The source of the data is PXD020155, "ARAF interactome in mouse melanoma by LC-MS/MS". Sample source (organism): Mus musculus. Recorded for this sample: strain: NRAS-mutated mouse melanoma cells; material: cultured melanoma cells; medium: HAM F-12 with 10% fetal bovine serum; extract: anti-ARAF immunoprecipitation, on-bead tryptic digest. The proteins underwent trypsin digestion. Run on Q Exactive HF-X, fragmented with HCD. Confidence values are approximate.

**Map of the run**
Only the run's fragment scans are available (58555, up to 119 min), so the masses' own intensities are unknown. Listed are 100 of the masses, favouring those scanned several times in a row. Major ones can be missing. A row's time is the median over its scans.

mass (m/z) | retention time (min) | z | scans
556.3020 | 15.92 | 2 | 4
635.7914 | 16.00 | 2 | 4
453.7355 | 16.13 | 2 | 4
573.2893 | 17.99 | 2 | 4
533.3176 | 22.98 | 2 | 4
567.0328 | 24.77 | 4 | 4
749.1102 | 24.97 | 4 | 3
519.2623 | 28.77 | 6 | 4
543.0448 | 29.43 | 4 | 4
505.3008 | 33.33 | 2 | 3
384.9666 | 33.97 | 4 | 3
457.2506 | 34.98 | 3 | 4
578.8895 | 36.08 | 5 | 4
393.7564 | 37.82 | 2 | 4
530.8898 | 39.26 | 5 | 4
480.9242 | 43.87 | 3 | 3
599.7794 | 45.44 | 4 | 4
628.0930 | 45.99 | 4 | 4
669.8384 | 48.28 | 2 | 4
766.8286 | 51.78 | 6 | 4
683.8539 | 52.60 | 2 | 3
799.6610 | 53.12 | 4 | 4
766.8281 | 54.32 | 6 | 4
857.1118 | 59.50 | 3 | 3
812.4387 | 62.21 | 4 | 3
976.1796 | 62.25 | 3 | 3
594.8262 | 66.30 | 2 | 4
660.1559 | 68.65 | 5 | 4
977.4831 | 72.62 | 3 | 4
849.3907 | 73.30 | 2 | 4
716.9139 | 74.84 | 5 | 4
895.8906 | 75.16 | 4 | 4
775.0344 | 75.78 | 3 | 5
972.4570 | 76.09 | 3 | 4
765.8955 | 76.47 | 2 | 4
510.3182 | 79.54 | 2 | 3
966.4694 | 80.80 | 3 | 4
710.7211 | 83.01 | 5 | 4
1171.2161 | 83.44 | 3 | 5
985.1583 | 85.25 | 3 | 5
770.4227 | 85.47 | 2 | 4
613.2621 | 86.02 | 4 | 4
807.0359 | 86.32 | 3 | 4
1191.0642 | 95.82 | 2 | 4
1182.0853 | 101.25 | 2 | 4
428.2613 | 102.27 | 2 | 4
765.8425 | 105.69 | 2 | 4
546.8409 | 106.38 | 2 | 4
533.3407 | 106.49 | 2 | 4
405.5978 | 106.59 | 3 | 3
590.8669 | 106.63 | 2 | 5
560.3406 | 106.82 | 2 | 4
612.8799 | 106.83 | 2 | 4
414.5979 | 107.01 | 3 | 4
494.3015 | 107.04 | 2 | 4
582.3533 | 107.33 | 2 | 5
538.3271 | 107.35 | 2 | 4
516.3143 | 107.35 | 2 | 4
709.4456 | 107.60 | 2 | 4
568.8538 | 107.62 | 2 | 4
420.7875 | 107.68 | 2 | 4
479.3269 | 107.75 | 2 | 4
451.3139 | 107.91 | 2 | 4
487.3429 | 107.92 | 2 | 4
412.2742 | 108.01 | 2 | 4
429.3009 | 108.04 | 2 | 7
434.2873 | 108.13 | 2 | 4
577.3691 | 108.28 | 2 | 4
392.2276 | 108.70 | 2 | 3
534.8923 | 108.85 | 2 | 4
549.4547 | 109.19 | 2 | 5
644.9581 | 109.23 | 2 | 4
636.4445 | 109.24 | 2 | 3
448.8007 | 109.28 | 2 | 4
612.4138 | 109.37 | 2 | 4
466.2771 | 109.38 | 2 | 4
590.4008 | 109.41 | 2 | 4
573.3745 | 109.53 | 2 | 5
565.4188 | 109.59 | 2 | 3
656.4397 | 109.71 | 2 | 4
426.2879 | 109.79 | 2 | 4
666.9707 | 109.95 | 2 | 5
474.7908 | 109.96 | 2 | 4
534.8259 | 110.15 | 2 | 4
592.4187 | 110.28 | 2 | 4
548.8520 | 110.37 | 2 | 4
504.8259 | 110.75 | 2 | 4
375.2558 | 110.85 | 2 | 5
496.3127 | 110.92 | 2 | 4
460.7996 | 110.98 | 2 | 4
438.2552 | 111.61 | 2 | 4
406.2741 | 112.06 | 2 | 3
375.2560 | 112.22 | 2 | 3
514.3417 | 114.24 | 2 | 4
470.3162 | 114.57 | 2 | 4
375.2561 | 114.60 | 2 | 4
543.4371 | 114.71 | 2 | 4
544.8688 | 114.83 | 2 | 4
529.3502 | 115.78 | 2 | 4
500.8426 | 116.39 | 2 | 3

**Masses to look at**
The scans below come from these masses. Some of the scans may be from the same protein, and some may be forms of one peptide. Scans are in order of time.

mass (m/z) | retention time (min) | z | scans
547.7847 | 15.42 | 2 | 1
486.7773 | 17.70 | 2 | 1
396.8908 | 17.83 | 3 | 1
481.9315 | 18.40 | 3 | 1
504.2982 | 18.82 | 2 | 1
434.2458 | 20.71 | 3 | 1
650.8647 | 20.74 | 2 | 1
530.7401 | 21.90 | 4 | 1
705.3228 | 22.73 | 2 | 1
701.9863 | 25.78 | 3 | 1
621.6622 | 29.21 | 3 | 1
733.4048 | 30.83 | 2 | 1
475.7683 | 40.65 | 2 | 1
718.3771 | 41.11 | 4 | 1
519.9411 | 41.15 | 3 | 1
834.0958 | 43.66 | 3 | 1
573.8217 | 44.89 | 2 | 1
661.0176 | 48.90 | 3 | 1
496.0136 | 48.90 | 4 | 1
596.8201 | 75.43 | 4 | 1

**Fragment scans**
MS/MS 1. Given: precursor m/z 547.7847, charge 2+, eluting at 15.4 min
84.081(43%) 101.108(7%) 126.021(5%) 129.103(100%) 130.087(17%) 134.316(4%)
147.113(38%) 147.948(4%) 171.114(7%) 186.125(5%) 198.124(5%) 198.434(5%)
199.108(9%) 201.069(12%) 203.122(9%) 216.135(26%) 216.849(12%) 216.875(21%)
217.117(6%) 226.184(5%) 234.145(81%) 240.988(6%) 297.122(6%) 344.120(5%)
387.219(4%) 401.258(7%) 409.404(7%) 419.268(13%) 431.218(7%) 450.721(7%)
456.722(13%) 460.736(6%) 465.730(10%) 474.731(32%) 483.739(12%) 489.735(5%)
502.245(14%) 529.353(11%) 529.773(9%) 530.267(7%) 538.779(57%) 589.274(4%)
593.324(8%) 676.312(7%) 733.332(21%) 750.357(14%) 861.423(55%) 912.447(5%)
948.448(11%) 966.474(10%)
Explained peaks: 84.081 K-NH3 immonium, 101.108 K immonium, 129.103 y1-H2O, 130.087 y1-NH3, 147.113 y1, 186.125 internal-GK, 203.122 a2, 216.135 y2-H2O, 217.117 y2-NH3, 234.145 y2, 387.219 b3, 401.258 y4-H2O, 419.268 y4, 431.218 b8++, 465.730 b9-H2O++, 474.731 b9++, 489.735 y9-NH3++, 502.245 b4, 538.779 precursor-H2O++, 589.274 b5, 593.324 y6, 676.312 b6, 733.332 b7, 861.423 b8, 948.448 b9
Suggested sequence: VMRDSSGKSK 99%
Protein: Polyadenylate-binding protein (Pabpc4, A3KFU5)

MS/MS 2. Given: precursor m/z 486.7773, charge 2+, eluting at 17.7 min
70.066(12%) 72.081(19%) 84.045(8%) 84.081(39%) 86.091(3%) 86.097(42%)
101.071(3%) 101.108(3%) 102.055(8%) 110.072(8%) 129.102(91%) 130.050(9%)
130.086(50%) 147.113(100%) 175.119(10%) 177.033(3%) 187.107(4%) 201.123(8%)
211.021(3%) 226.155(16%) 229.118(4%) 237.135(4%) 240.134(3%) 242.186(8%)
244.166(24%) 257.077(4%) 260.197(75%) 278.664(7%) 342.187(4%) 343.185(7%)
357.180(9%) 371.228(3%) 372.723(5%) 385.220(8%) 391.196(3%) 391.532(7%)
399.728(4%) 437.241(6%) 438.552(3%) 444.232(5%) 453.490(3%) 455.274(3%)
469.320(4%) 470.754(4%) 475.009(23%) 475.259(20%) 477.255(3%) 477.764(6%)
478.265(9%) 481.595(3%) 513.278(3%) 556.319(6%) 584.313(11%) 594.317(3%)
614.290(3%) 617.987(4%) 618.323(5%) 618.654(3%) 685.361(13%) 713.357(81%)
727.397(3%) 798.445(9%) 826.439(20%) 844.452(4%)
Explained peaks: 72.081 V immonium, 84.045 E-H2O immonium, 84.081 K-NH3 immonium, 86.097 L/I immonium, 101.071 Q immonium, 101.108 K immonium, 102.055 E immonium, 129.102 y1-H2O, 130.086 y1-NH3, 147.113 y1, 201.123 a2, 229.118 b2, 242.186 y2-H2O, 260.197 y2, 357.180 b6++, 371.228 y3-H2O, 372.723 y6++, 385.220 b3, 437.241 y7++, 477.764 precursor-H2O++, 478.265 precursor-NH3++, 513.278 b4, 556.319 a5, 584.313 b5, 685.361 a6, 713.357 b6, 727.397 y6-NH3, 798.445 a7, 826.439 b7
Suggested sequence: VERQAELK 99%
Protein: Polyadenylate-binding protein (Pabpc4, A3KFU5)

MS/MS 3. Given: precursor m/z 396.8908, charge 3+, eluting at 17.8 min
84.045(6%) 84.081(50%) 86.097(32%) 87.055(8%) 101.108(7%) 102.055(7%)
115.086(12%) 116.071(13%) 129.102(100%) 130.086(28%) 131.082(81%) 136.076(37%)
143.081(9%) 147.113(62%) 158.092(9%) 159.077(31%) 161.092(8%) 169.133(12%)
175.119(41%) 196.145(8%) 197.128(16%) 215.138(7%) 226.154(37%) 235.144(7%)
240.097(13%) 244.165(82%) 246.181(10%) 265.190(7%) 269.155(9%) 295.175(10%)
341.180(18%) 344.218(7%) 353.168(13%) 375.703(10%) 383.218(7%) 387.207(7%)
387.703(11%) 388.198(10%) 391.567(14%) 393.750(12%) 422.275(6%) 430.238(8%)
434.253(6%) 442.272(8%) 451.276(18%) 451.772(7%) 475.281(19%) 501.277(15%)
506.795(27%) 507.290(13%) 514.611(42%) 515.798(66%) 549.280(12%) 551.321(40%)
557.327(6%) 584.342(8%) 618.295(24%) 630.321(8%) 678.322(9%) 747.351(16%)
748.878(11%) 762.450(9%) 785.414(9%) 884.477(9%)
Explained peaks: 84.045 E-H2O immonium, 84.081 K-NH3 immonium, 86.097 L/I immonium, 101.108 K immonium, 102.055 E immonium, 129.102 y1-H2O, 130.086 y1-NH3, 131.082 a2, 147.113 y1, 159.077 b2, 246.181 y2, 442.272 y7-H2O++, 451.276 y7++, 506.795 y8-H2O++, 507.290 y8-NH3++, 515.798 y8++, 551.321 y9++
Suggested sequence: SAEEREKLVK 99%
Protein: T-complex protein 1 subunit zeta (Cct6a, P80317)

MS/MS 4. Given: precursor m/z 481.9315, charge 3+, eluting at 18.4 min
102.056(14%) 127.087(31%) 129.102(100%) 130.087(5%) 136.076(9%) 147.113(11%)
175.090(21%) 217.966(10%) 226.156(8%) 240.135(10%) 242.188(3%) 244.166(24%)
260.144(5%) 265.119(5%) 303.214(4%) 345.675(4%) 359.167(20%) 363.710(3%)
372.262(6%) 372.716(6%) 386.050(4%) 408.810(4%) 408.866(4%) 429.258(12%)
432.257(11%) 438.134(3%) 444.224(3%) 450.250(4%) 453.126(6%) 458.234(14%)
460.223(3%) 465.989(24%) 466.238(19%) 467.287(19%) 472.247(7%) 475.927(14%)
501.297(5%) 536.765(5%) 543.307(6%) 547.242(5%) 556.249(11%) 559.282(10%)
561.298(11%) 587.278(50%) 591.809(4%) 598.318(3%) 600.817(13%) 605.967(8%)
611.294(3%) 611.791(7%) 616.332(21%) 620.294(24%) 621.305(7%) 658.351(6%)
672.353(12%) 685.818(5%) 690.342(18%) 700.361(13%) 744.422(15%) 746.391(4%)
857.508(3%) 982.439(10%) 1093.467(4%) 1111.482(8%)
Explained peaks: 102.056 E immonium, 129.102 y1-H2O, 130.087 y1-NH3, 147.113 y1, 226.156 y2-H2O, 244.166 y2, 359.167 b3, 363.710 y6-H2O++, 372.262 y3, 372.716 y6++, 429.258 y7++, 458.234 b4, 472.247 b8++, 475.927 precursor-H2O+++, 501.297 y4, 536.765 b9++, 543.307 y9++, 559.282 a5, 587.278 b5, 591.809 b10-H2O++, 598.318 y5-H2O, 600.817 b10++, 616.332 y5, 700.361 b6, 744.422 y6, 857.508 y7
Suggested sequence: RSDVELKDEKPK 99%
Protein: UPF3 regulator of nonsense transcripts homolog B (yeast) (Upf3b, Q3ULL6)
Probably mixed in: AMKEYEEEERK, 3+, precursor 481.23. Ions: 303.214 y2, 432.257 y3, 460.223 b4, 561.298 y4, 690.342 y5, 1111.482 y8

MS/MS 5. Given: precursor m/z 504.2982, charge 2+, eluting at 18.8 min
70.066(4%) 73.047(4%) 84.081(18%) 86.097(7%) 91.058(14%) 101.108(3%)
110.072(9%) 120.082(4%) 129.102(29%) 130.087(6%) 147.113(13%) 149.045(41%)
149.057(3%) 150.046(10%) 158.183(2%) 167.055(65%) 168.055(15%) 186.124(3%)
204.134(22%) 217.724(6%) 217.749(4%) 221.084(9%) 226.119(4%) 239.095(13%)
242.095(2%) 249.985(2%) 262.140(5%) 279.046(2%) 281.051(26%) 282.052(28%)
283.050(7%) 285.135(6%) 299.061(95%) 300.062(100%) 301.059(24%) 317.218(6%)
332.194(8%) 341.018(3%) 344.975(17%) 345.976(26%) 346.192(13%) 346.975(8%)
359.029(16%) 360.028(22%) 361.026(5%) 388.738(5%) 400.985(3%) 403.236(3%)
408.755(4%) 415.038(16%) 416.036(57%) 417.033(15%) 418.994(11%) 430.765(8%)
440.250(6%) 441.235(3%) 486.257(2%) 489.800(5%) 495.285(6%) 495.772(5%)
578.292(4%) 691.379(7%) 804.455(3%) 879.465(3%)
Explained peaks: 84.081 K-NH3 immonium, 86.097 L/I immonium, 101.108 K immonium, 110.072 H immonium, 120.082 F immonium, 129.102 y1-H2O, 130.087 y1-NH3, 147.113 y1, 186.124 y2-H2O, 204.134 y2, 285.135 b2, 317.218 y3, 346.192 b5++, 430.765 y7++, 441.235 b3, 578.292 b4, 691.379 b5, 804.455 b6
Suggested sequence: FHRHLIGK 90%
Protein: Vigilin (Hdlbp, Q8VDJ3)

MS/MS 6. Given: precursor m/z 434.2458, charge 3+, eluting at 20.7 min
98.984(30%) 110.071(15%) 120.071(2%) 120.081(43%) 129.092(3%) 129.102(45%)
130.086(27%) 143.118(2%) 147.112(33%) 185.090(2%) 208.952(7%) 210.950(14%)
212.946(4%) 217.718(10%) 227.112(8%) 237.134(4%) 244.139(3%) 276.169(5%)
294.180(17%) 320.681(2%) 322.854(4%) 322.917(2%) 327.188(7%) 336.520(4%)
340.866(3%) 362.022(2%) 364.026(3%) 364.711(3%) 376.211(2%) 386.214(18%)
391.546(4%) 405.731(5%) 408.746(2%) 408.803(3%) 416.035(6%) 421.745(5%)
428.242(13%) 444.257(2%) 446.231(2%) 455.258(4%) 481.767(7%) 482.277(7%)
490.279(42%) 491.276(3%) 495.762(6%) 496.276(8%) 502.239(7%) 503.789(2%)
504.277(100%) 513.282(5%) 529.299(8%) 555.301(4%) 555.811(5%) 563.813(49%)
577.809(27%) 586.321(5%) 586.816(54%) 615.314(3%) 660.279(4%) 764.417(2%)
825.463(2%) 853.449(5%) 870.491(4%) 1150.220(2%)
Explained peaks: 110.071 H immonium, 120.081 F immonium, 129.102 y1-H2O, 130.086 y1-NH3, 147.112 y1, 227.112 b2-NH3, 237.134 internal-VH, 244.139 b2, 276.169 y2-H2O, 294.180 y2, 386.214 b7++, 428.242 precursor-H2O+++, 495.762 b9-NH3++, 502.239 b5, 504.277 b9++, 513.282 y4-NH3, 529.299 y9++, 577.809 b10++, 615.314 b6, 853.449 b8-NH3, 870.491 b8
Suggested sequence: SRGSNLRVHFK 99%
Protein: Large ribosomal subunit protein uL22 (Rpl17, Q9CPR4)

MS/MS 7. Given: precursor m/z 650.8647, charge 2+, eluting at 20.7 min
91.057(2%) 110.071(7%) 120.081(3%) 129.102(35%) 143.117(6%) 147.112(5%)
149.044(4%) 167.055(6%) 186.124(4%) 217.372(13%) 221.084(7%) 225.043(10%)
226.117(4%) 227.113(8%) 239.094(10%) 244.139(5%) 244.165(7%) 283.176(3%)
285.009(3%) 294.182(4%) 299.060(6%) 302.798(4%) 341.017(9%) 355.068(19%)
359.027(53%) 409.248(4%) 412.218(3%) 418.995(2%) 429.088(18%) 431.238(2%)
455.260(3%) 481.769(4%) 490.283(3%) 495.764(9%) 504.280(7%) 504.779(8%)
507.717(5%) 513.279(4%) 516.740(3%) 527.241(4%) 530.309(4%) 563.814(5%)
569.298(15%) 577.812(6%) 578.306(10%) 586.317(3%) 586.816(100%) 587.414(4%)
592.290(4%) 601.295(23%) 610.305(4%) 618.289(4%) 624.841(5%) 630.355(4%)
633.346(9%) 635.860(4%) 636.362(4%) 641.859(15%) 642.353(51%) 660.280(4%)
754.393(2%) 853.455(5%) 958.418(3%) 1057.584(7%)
Same neutral mass as scan 6, in a different charge state and at about the same time. The peaks in common include scan 6's b2, b9++, b10++, y1 and y2.
Explained peaks: 110.071 H immonium, 120.081 F immonium, 129.102 y1-H2O, 147.112 y1, 227.113 b2-NH3, 244.139 b2, 294.182 y2, 431.238 y3, 495.764 b9-NH3++, 504.280 b9++, 504.779 b9++ M+1, 513.279 y4-NH3, 530.309 y4, 569.298 b10-NH3++, 577.812 b10++, 641.859 precursor-H2O++, 642.353 precursor-NH3++, 754.393 b7-NH3, 853.455 b8-NH3, 1057.584 y9
Suggested sequence: SRGSNLRVHFK 99%
Protein: Large ribosomal subunit protein uL22 (Rpl17, Q9CPR4)

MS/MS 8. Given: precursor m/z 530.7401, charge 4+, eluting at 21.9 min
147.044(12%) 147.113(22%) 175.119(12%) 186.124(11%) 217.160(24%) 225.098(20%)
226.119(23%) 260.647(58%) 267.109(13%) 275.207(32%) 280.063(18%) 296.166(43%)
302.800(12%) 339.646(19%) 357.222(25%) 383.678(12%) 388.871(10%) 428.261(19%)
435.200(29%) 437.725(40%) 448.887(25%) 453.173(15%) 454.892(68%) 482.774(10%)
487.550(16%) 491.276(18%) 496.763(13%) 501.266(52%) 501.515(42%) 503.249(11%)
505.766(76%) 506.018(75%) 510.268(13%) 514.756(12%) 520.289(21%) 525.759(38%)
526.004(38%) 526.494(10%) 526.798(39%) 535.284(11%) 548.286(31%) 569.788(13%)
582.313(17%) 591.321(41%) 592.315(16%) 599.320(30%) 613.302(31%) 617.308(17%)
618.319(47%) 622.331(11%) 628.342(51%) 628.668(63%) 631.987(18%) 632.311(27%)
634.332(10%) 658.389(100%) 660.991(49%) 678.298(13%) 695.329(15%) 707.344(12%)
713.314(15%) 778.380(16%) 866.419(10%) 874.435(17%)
Explained peaks: 147.113 y1, 186.124 y2-H2O, 267.109 b2, 339.646 b6-NH3++, 383.678 b7++, 453.173 b4, 503.249 y5-CH4SO, 713.314 b13++
Suggested sequence: HEDANKAVEEMNGKEM(ox)SGK 65%; or HEDANKAVEEM(ox)NGKEMSGK 25%
Protein: Polyadenylate-binding protein (Pabpc4, A3KFU5)

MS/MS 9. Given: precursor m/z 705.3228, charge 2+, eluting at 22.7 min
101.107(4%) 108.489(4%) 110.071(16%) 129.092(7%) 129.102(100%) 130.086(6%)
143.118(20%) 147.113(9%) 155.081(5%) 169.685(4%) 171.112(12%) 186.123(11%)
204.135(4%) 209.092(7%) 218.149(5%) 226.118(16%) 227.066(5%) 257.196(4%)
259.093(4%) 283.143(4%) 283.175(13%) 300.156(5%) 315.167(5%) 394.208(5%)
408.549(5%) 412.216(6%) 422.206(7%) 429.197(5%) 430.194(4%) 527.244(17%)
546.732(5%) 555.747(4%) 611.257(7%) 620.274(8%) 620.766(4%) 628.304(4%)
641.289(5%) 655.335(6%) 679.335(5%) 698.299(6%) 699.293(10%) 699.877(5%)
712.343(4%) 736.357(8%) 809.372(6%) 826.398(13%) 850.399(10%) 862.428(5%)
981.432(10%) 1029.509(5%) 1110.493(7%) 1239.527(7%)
Explained peaks: 101.107 K immonium, 129.102 y1-H2O, 130.086 y1-NH3, 143.118 a2, 147.113 y1, 171.112 b2, 186.123 y2-H2O, 204.135 y2, 300.156 b3, 315.167 internal-GKE, 422.206 y4, 429.197 b4, 430.194 b8++, 555.747 y10++, 611.257 y11-H2O++, 620.274 y11++, 679.335 y6, 736.357 y7, 850.399 y8, 981.432 y9, 1110.493 y10, 1239.527 y11
Suggested sequence: AVEEMNGKEMSGK 99%
Protein: Polyadenylate-binding protein (Pabpc4, A3KFU5)

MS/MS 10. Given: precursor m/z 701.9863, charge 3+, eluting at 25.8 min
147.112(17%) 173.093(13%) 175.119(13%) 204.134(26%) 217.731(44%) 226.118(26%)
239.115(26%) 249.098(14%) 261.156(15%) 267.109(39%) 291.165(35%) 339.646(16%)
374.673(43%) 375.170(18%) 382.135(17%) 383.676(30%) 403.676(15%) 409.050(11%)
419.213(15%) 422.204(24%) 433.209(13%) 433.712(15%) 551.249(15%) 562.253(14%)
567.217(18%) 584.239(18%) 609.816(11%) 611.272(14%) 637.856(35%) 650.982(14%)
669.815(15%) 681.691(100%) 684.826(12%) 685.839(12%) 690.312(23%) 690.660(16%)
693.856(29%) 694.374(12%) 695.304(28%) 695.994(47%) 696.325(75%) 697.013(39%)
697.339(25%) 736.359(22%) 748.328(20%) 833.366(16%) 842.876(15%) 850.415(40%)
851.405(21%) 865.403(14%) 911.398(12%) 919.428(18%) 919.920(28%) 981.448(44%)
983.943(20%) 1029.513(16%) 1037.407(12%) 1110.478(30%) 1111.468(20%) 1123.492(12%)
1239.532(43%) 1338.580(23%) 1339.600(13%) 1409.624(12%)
Compared with scan 9, this peptide measures about 694.31 Da heavier. Shared peaks include that scan's y1, y2, y4, y7, y8, y9, y10 and y11. Moved by the same mass: scan 9's b2 to 865.403 (b8 here), b4 to 1123.492 (b10 here).
Explained peaks: 147.112 y1, 204.134 y2, 239.115 a2, 249.098 b2-H2O, 267.109 b2, 291.165 y3, 339.646 b6-NH3++, 374.673 b7-H2O++, 375.170 b7-NH3++, 382.135 b3, 383.676 b7++, 422.204 y4, 433.209 b8++, 551.249 y5, 562.253 b10++, 567.217 b5, 611.272 y11-H2O++, 669.815 y12++, 695.304 b6, 695.994 precursor-H2O+++, 696.325 y13-H2O++, 736.359 y7, 748.328 b7-H2O, 833.366 y8-NH3, 850.415 y8, 865.403 b8, 919.428 y17++, 981.448 y9, 983.943 y18++, 1110.478 y10, 1123.492 b10, 1239.532 y11, 1338.580 y12, 1409.624 y13
Suggested sequence: HEDANKAVEEMNGKEMSGK 99%
Protein: Polyadenylate-binding protein (Pabpc4, A3KFU5)

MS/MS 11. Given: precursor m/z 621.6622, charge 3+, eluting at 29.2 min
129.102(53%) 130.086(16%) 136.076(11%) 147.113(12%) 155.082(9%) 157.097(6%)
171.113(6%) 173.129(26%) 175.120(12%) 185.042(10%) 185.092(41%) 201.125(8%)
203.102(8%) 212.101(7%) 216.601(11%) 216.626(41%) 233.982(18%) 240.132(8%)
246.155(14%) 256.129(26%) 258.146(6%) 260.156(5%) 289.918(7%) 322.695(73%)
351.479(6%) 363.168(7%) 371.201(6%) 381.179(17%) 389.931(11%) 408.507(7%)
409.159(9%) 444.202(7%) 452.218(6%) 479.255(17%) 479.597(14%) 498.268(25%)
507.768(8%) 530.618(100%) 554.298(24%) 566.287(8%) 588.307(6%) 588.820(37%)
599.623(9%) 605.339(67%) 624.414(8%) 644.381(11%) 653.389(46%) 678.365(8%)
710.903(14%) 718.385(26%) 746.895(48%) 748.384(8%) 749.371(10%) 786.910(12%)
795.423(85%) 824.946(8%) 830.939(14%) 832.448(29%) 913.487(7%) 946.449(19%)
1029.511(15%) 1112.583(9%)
Explained peaks: 175.120 y1, 185.092 b2-H2O, 203.102 b2, 246.155 y2, 256.129 b3-H2O, 322.695 y5++, 371.201 y6-H2O++, 381.179 internal-PGPE, 530.618 y15+++, 554.298 y16+++, 605.339 y11++, 644.381 y5, 718.385 y13++, 746.895 y14++, 786.910 y15-NH3++, 795.423 y15++, 830.939 y16++, 913.487 y8
Suggested sequence: TTAPGPEPAKPGDLREAR 99%
Protein: Zinc finger CCCH domain-containing protein 18 (Zc3h18, Q0P678)

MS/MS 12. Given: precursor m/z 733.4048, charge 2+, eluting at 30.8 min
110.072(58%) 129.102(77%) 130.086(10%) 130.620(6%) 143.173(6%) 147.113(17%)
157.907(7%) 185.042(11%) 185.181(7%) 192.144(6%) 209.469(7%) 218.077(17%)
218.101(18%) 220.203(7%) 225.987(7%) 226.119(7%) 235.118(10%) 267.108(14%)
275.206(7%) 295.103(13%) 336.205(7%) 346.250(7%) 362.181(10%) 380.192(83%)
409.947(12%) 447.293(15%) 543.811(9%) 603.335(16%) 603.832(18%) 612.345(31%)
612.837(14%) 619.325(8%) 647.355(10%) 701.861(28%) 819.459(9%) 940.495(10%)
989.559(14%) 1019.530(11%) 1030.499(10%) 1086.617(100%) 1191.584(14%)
Explained peaks: 110.072 H immonium, 129.102 y1-H2O, 130.086 y1-NH3, 147.113 y1, 235.118 internal-HP, 267.108 internal-EH, 275.206 y2, 346.250 y3, 362.181 b3-H2O, 380.192 b3, 447.293 y4, 543.811 y11++, 603.335 y12-H2O++, 603.832 y12-NH3++, 612.345 y12++, 647.355 b6, 819.459 y8, 989.559 y10, 1019.530 b10, 1086.617 y11, 1191.584 b12
Suggested sequence: IEHPGLSIGDTAKK 99%
Protein: High mobility group protein B2 (Hmgb2, P30681)

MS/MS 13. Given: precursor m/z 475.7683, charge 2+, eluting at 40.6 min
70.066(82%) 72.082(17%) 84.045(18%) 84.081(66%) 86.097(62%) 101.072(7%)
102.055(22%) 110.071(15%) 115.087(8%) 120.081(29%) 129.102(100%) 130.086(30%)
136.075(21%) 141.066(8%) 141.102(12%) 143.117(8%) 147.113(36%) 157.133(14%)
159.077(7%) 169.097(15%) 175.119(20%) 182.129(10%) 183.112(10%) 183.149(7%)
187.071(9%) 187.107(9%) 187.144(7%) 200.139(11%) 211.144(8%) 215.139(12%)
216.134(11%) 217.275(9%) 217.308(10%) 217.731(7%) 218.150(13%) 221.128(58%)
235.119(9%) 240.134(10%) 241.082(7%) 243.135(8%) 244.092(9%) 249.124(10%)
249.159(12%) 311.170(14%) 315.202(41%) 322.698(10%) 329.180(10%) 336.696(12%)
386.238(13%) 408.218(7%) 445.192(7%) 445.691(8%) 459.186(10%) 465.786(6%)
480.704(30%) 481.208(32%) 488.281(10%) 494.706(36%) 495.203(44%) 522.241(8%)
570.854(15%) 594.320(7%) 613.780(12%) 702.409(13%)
Explained peaks: 84.045 Q-NH3 immonium, 84.081 K-NH3 immonium, 86.097 L/I immonium, 101.072 Q immonium, 120.081 F immonium, 129.102 y1-H2O, 130.086 y1-NH3, 147.113 y1, 200.139 y2-H2O, 218.150 y2, 221.128 a2, 249.124 b2, 488.281 y5, 702.409 y7
Suggested sequence: TFTLAQAAK 98%
Protein: Probable helicase with zinc finger domain (Helz, Q6DFV5)

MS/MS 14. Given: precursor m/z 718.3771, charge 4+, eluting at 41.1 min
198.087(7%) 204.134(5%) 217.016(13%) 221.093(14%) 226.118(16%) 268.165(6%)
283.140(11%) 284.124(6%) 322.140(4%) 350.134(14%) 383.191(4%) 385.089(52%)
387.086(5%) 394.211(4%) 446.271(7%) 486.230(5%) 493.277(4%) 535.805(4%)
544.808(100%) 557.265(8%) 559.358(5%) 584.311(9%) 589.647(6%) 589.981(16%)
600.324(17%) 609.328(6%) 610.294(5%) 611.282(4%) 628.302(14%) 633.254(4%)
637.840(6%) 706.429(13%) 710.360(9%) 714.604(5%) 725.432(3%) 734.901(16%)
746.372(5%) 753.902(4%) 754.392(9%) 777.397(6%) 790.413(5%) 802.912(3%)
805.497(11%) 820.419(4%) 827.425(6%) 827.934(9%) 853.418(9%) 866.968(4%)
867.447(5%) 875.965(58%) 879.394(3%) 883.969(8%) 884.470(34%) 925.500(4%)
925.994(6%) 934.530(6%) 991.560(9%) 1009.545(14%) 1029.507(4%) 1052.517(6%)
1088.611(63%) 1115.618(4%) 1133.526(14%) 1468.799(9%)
Explained peaks: 268.165 internal-PAV, 283.140 internal-PGQ, 394.211 internal-APQP, 486.230 b5, 493.277 internal-PQPAV, 557.265 b6, 584.311 y16+++, 610.294 b7-H2O, 611.282 b7-NH3, 628.302 b7, 725.432 y6, 734.901 y13++, 790.413 y14-NH3++, 827.425 y15++, 827.934 y15++ M+1, 853.418 b9, 866.968 y16-H2O++, 867.447 y16-NH3++, 875.965 y16++, 925.500 y17++, 925.994 y17++ M+1, 1009.545 y19++, 1115.618 y10, 1468.799 y13
Suggested sequence: ASQQAAAPQPAVPGQPQQGSFVAHKEIK 90%
Protein: Zinc finger CCCH domain-containing protein 18 (Zc3h18, Q0P678)
Probably mixed in: YGEPGEVFINKGK, 2+, precursor 719.37. Ions: 204.134 y2, 221.093 b2, 350.134 b3, 446.271 y4, 559.358 y5, 633.254 b6, 706.429 y6, 805.497 y7, 879.394 b8, 934.530 y8, 991.560 y9, 1088.611 y10

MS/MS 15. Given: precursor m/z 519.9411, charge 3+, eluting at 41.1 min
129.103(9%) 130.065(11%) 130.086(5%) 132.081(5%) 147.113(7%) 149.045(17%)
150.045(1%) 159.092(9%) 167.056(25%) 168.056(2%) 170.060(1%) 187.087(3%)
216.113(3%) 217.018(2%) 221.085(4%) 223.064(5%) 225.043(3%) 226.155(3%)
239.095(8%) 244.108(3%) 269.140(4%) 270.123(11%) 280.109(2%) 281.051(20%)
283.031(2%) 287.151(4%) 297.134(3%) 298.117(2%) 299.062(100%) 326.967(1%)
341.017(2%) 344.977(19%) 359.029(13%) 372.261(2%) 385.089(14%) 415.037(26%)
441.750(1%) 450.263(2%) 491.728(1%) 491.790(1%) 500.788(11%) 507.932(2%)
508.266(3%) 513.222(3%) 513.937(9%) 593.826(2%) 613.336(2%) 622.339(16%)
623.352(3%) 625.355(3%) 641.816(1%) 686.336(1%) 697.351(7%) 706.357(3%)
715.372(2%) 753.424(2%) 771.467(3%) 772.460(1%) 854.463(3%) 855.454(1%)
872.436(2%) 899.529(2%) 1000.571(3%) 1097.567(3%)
Explained peaks: 129.103 y1-H2O, 130.086 y1-NH3, 147.113 y1, 159.092 W immonium, 287.151 a2, 297.134 b2-H2O, 298.117 b2-NH3, 372.261 y3, 441.750 y7-NH3++, 450.263 y7++, 491.728 b8-H2O++, 491.790 y8-H2O++, 500.788 y8++, 513.937 precursor-H2O+++, 593.826 y9++, 613.336 y10-H2O++, 622.339 y10++, 697.351 b11-H2O++, 706.357 b11++, 715.372 y11++, 771.467 y6, 899.529 y7, 1000.571 y8
Suggested sequence: QWGWTQGRWPKK 99%
Protein: Large ribosomal subunit protein uL22 (Rpl17, Q9CPR4)

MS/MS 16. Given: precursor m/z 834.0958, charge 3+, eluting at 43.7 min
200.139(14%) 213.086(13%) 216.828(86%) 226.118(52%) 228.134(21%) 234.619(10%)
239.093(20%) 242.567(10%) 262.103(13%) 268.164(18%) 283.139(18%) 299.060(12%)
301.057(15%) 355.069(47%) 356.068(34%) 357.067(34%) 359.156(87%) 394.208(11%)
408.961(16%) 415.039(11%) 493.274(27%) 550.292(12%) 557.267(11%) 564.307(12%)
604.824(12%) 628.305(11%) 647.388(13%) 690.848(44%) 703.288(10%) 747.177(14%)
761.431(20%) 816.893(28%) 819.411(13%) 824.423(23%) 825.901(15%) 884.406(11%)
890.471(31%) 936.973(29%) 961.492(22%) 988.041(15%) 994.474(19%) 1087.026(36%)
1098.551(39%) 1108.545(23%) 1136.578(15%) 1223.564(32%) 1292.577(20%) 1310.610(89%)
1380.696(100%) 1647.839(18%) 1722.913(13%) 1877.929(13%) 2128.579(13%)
Against scan 14, this peptide measures about 370.21 Da lighter. Shared peaks include that scan's b6 and b7. Moved by the same mass, divided by the ion's charge: scan 14's y16++ to 690.848 (y13++ here), y19++ to 824.423 (y16++ here).
Explained peaks: 268.164 internal-PAV, 283.139 internal-PGQ, 493.274 internal-PQPAV, 550.292 internal-PAVPGQ, 557.267 b6, 604.824 y11-H2O++, 628.305 b7, 690.848 y13++, 824.423 y16++, 936.973 y18++, 1098.551 y10, 1380.696 y13, 1647.839 y16
Suggested sequence: ASQQAAAPQPAVPGQPQQGSFVAHK 60%
Protein: Zinc finger CCCH domain-containing protein 18 (Zc3h18, Q0P678), if the peptide is right

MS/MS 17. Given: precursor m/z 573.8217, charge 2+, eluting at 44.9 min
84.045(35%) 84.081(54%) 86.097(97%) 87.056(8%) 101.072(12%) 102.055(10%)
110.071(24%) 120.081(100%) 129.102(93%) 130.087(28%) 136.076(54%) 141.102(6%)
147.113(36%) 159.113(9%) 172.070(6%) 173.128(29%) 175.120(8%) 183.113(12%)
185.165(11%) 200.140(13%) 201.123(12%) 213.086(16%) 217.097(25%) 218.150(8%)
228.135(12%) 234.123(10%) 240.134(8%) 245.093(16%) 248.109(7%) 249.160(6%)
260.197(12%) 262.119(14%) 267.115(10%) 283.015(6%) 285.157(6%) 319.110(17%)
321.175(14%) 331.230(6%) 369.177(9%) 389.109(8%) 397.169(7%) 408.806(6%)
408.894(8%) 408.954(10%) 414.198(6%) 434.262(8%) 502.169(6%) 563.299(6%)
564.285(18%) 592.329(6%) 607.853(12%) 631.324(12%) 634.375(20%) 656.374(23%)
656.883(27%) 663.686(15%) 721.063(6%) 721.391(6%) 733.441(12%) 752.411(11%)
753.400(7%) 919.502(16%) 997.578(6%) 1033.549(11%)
Explained peaks: 84.045 E-H2O immonium, 84.081 K-NH3 immonium, 86.097 L/I immonium, 87.056 N immonium, 102.055 E immonium, 129.102 y1-H2O, 130.087 y1-NH3, 147.113 y1, 200.140 a2, 228.135 b2, 285.157 b3, 321.175 y3, 397.169 b4-NH3, 414.198 b4, 434.262 y4, 634.375 y6, 733.441 y7, 919.502 y9, 1033.549 y10
Suggested sequence: INGEVSIISSK 99%
Protein: CD2-associated protein (Cd2ap, Q9JLQ0)

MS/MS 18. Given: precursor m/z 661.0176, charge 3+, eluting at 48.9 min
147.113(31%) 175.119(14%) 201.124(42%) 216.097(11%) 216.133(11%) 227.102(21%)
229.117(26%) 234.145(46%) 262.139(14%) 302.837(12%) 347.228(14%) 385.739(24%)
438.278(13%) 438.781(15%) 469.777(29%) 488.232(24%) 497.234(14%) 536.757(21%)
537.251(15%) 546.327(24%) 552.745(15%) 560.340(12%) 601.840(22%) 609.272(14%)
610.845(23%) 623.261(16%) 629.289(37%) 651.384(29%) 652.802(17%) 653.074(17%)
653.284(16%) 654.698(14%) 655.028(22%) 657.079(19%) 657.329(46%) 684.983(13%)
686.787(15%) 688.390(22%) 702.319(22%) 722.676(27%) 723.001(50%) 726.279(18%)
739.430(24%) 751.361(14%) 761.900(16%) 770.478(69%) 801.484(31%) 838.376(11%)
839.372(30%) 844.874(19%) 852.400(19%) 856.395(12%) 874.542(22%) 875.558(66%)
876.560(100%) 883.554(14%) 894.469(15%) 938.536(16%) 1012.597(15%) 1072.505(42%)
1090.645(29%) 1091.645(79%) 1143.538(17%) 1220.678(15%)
Explained peaks: 147.113 y1, 262.139 y2, 488.232 y9++, 536.757 y10++, 739.430 b7, 1072.505 y10, 1143.538 y11
Suggested sequence: GIKTPEIVAPESAHAAFDK 90%
Protein: Sphingosine-1-phosphate lyase 1 (Sgpl1, Q8R0X7)

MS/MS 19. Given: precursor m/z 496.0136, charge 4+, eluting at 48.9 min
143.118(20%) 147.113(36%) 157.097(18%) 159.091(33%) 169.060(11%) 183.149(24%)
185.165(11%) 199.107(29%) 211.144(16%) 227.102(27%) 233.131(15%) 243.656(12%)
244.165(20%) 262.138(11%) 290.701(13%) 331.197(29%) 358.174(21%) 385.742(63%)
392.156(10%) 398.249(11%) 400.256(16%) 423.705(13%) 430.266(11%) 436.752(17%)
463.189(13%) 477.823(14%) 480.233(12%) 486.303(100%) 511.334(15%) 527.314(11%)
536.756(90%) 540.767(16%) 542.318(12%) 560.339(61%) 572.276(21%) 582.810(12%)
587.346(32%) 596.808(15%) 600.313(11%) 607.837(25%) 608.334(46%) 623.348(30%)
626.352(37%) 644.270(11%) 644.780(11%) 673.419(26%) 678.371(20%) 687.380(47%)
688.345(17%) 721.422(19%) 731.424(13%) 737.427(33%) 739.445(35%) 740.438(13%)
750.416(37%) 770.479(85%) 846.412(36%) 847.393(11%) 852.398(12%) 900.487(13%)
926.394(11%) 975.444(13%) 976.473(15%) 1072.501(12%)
The same neutral mass as scan 18, in a different charge state and at about the same time. The peaks in common include that scan's b7, y1, y2, y10 and y10++.
Explained peaks: 143.118 a2, 147.113 y1, 262.138 y2, 358.174 y10+++, 400.256 b4, 423.705 y8++, 536.756 y10++, 572.276 y11++, 608.334 b6-H2O, 626.352 b6, 688.345 y6, 721.422 b7-H2O, 739.445 b7, 846.412 y8, 975.444 y9, 1072.501 y10
Suggested sequence: GIKTPEIVAPESAHAAFDK 99%
Protein: Sphingosine-1-phosphate lyase 1 (Sgpl1, Q8R0X7)
Probably mixed in: LQRLPEYTPRTL, 3+, precursor 496.28. Ions: 398.249 b3, 486.303 y4, 511.334 b4, 737.427 b6, 750.416 y6

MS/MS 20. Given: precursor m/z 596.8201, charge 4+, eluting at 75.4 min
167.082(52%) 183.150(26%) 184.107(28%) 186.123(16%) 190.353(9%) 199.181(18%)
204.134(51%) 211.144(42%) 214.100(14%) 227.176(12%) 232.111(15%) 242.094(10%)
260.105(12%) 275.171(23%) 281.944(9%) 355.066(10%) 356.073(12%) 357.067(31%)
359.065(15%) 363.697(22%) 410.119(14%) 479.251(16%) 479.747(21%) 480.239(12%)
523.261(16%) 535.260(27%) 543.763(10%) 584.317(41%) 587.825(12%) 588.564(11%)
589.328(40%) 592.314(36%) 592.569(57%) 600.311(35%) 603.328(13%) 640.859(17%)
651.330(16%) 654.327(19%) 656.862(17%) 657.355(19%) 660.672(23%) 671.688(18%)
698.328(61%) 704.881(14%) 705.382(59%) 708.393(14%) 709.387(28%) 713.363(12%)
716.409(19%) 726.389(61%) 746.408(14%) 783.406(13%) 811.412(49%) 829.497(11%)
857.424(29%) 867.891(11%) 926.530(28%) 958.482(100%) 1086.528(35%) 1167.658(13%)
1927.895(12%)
Explained peaks: 183.150 internal-PL-CO, 186.123 y2-H2O, 199.181 internal-LI-CO, 204.134 y2, 211.144 internal-PL, 227.176 internal-LI, 232.111 a2, 242.094 b2-H2O, 260.105 b2, 275.171 y3, 363.697 y7++, 479.251 b8-H2O++, 479.747 y9++, 535.260 y10-NH3++, 543.763 y10++, 584.317 b10-H2O++, 589.328 y6, 592.314 precursor-H2O++++, 592.569 precursor-NH3++++, 600.311 y11++, 640.859 b11-H2O++, 656.862 y12++, 698.328 b6-NH3, 704.881 b12-H2O++, 705.382 y13++, 726.389 y7, 811.412 b7-NH3, 857.424 y8, 958.482 y9, 1086.528 y10
Suggested sequence: QMLGERLFPLIQTMHSNLAGK 99%
Protein: Polyadenylate-binding protein (Pabpc4, A3KFU5)

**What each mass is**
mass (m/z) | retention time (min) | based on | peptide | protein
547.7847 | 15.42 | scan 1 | VMRDSSGKSK | Pabpc4
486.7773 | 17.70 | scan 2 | VERQAELK | Pabpc4
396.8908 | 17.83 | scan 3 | SAEEREKLVK | Cct6a
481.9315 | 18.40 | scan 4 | RSDVELKDEKPK | Upf3b
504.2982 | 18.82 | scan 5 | FHRHLIGK | Hdlbp
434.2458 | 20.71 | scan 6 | SRGSNLRVHFK | Rpl17
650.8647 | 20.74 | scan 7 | SRGSNLRVHFK | Rpl17
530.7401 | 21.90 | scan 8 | HEDANKAVEEMNGKEM(ox)SGK (site uncertain) | Pabpc4
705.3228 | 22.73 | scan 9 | AVEEMNGKEMSGK | Pabpc4
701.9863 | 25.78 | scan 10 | HEDANKAVEEMNGKEMSGK | Pabpc4
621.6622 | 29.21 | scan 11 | TTAPGPEPAKPGDLREAR | Zc3h18
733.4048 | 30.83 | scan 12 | IEHPGLSIGDTAKK | Hmgb2
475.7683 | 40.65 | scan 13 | TFTLAQAAK | Helz
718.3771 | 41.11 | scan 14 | ASQQAAAPQPAVPGQPQQGSFVAHKEIK | Zc3h18
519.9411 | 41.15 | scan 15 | QWGWTQGRWPKK | Rpl17
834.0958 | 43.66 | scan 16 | ASQQAAAPQPAVPGQPQQGSFVAHK (uncertain) | Zc3h18, if the peptide is right
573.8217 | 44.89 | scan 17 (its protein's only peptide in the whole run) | INGEVSIISSK | Cd2ap (rests on one peptide)
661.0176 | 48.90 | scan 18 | GIKTPEIVAPESAHAAFDK | Sgpl1
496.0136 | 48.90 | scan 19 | GIKTPEIVAPESAHAAFDK | Sgpl1
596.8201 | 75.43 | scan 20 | QMLGERLFPLIQTMHSNLAGK | Pabpc4

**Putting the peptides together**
- Scans 1, 2, 8, 9, 10 and 20: 5 peptides of Polyadenylate-binding protein (Pabpc4, A3KFU5). These scans cover residues 222-231, 241-259, 270-277 and 556-576 of its 631 residues.
- Scans 6, 7 and 15: 2 peptides of Large ribosomal subunit protein uL22 (Rpl17, Q9CPR4). These scans cover residues 17-27 and 75-86 of its 184 residues.
- Scans 11 and 14: 2 peptides of Zinc finger CCCH domain-containing protein 18 (Zc3h18, Q0P678). These scans cover residues 648-665 and 786-813 of its 948 residues. Scan 16 may belong here too.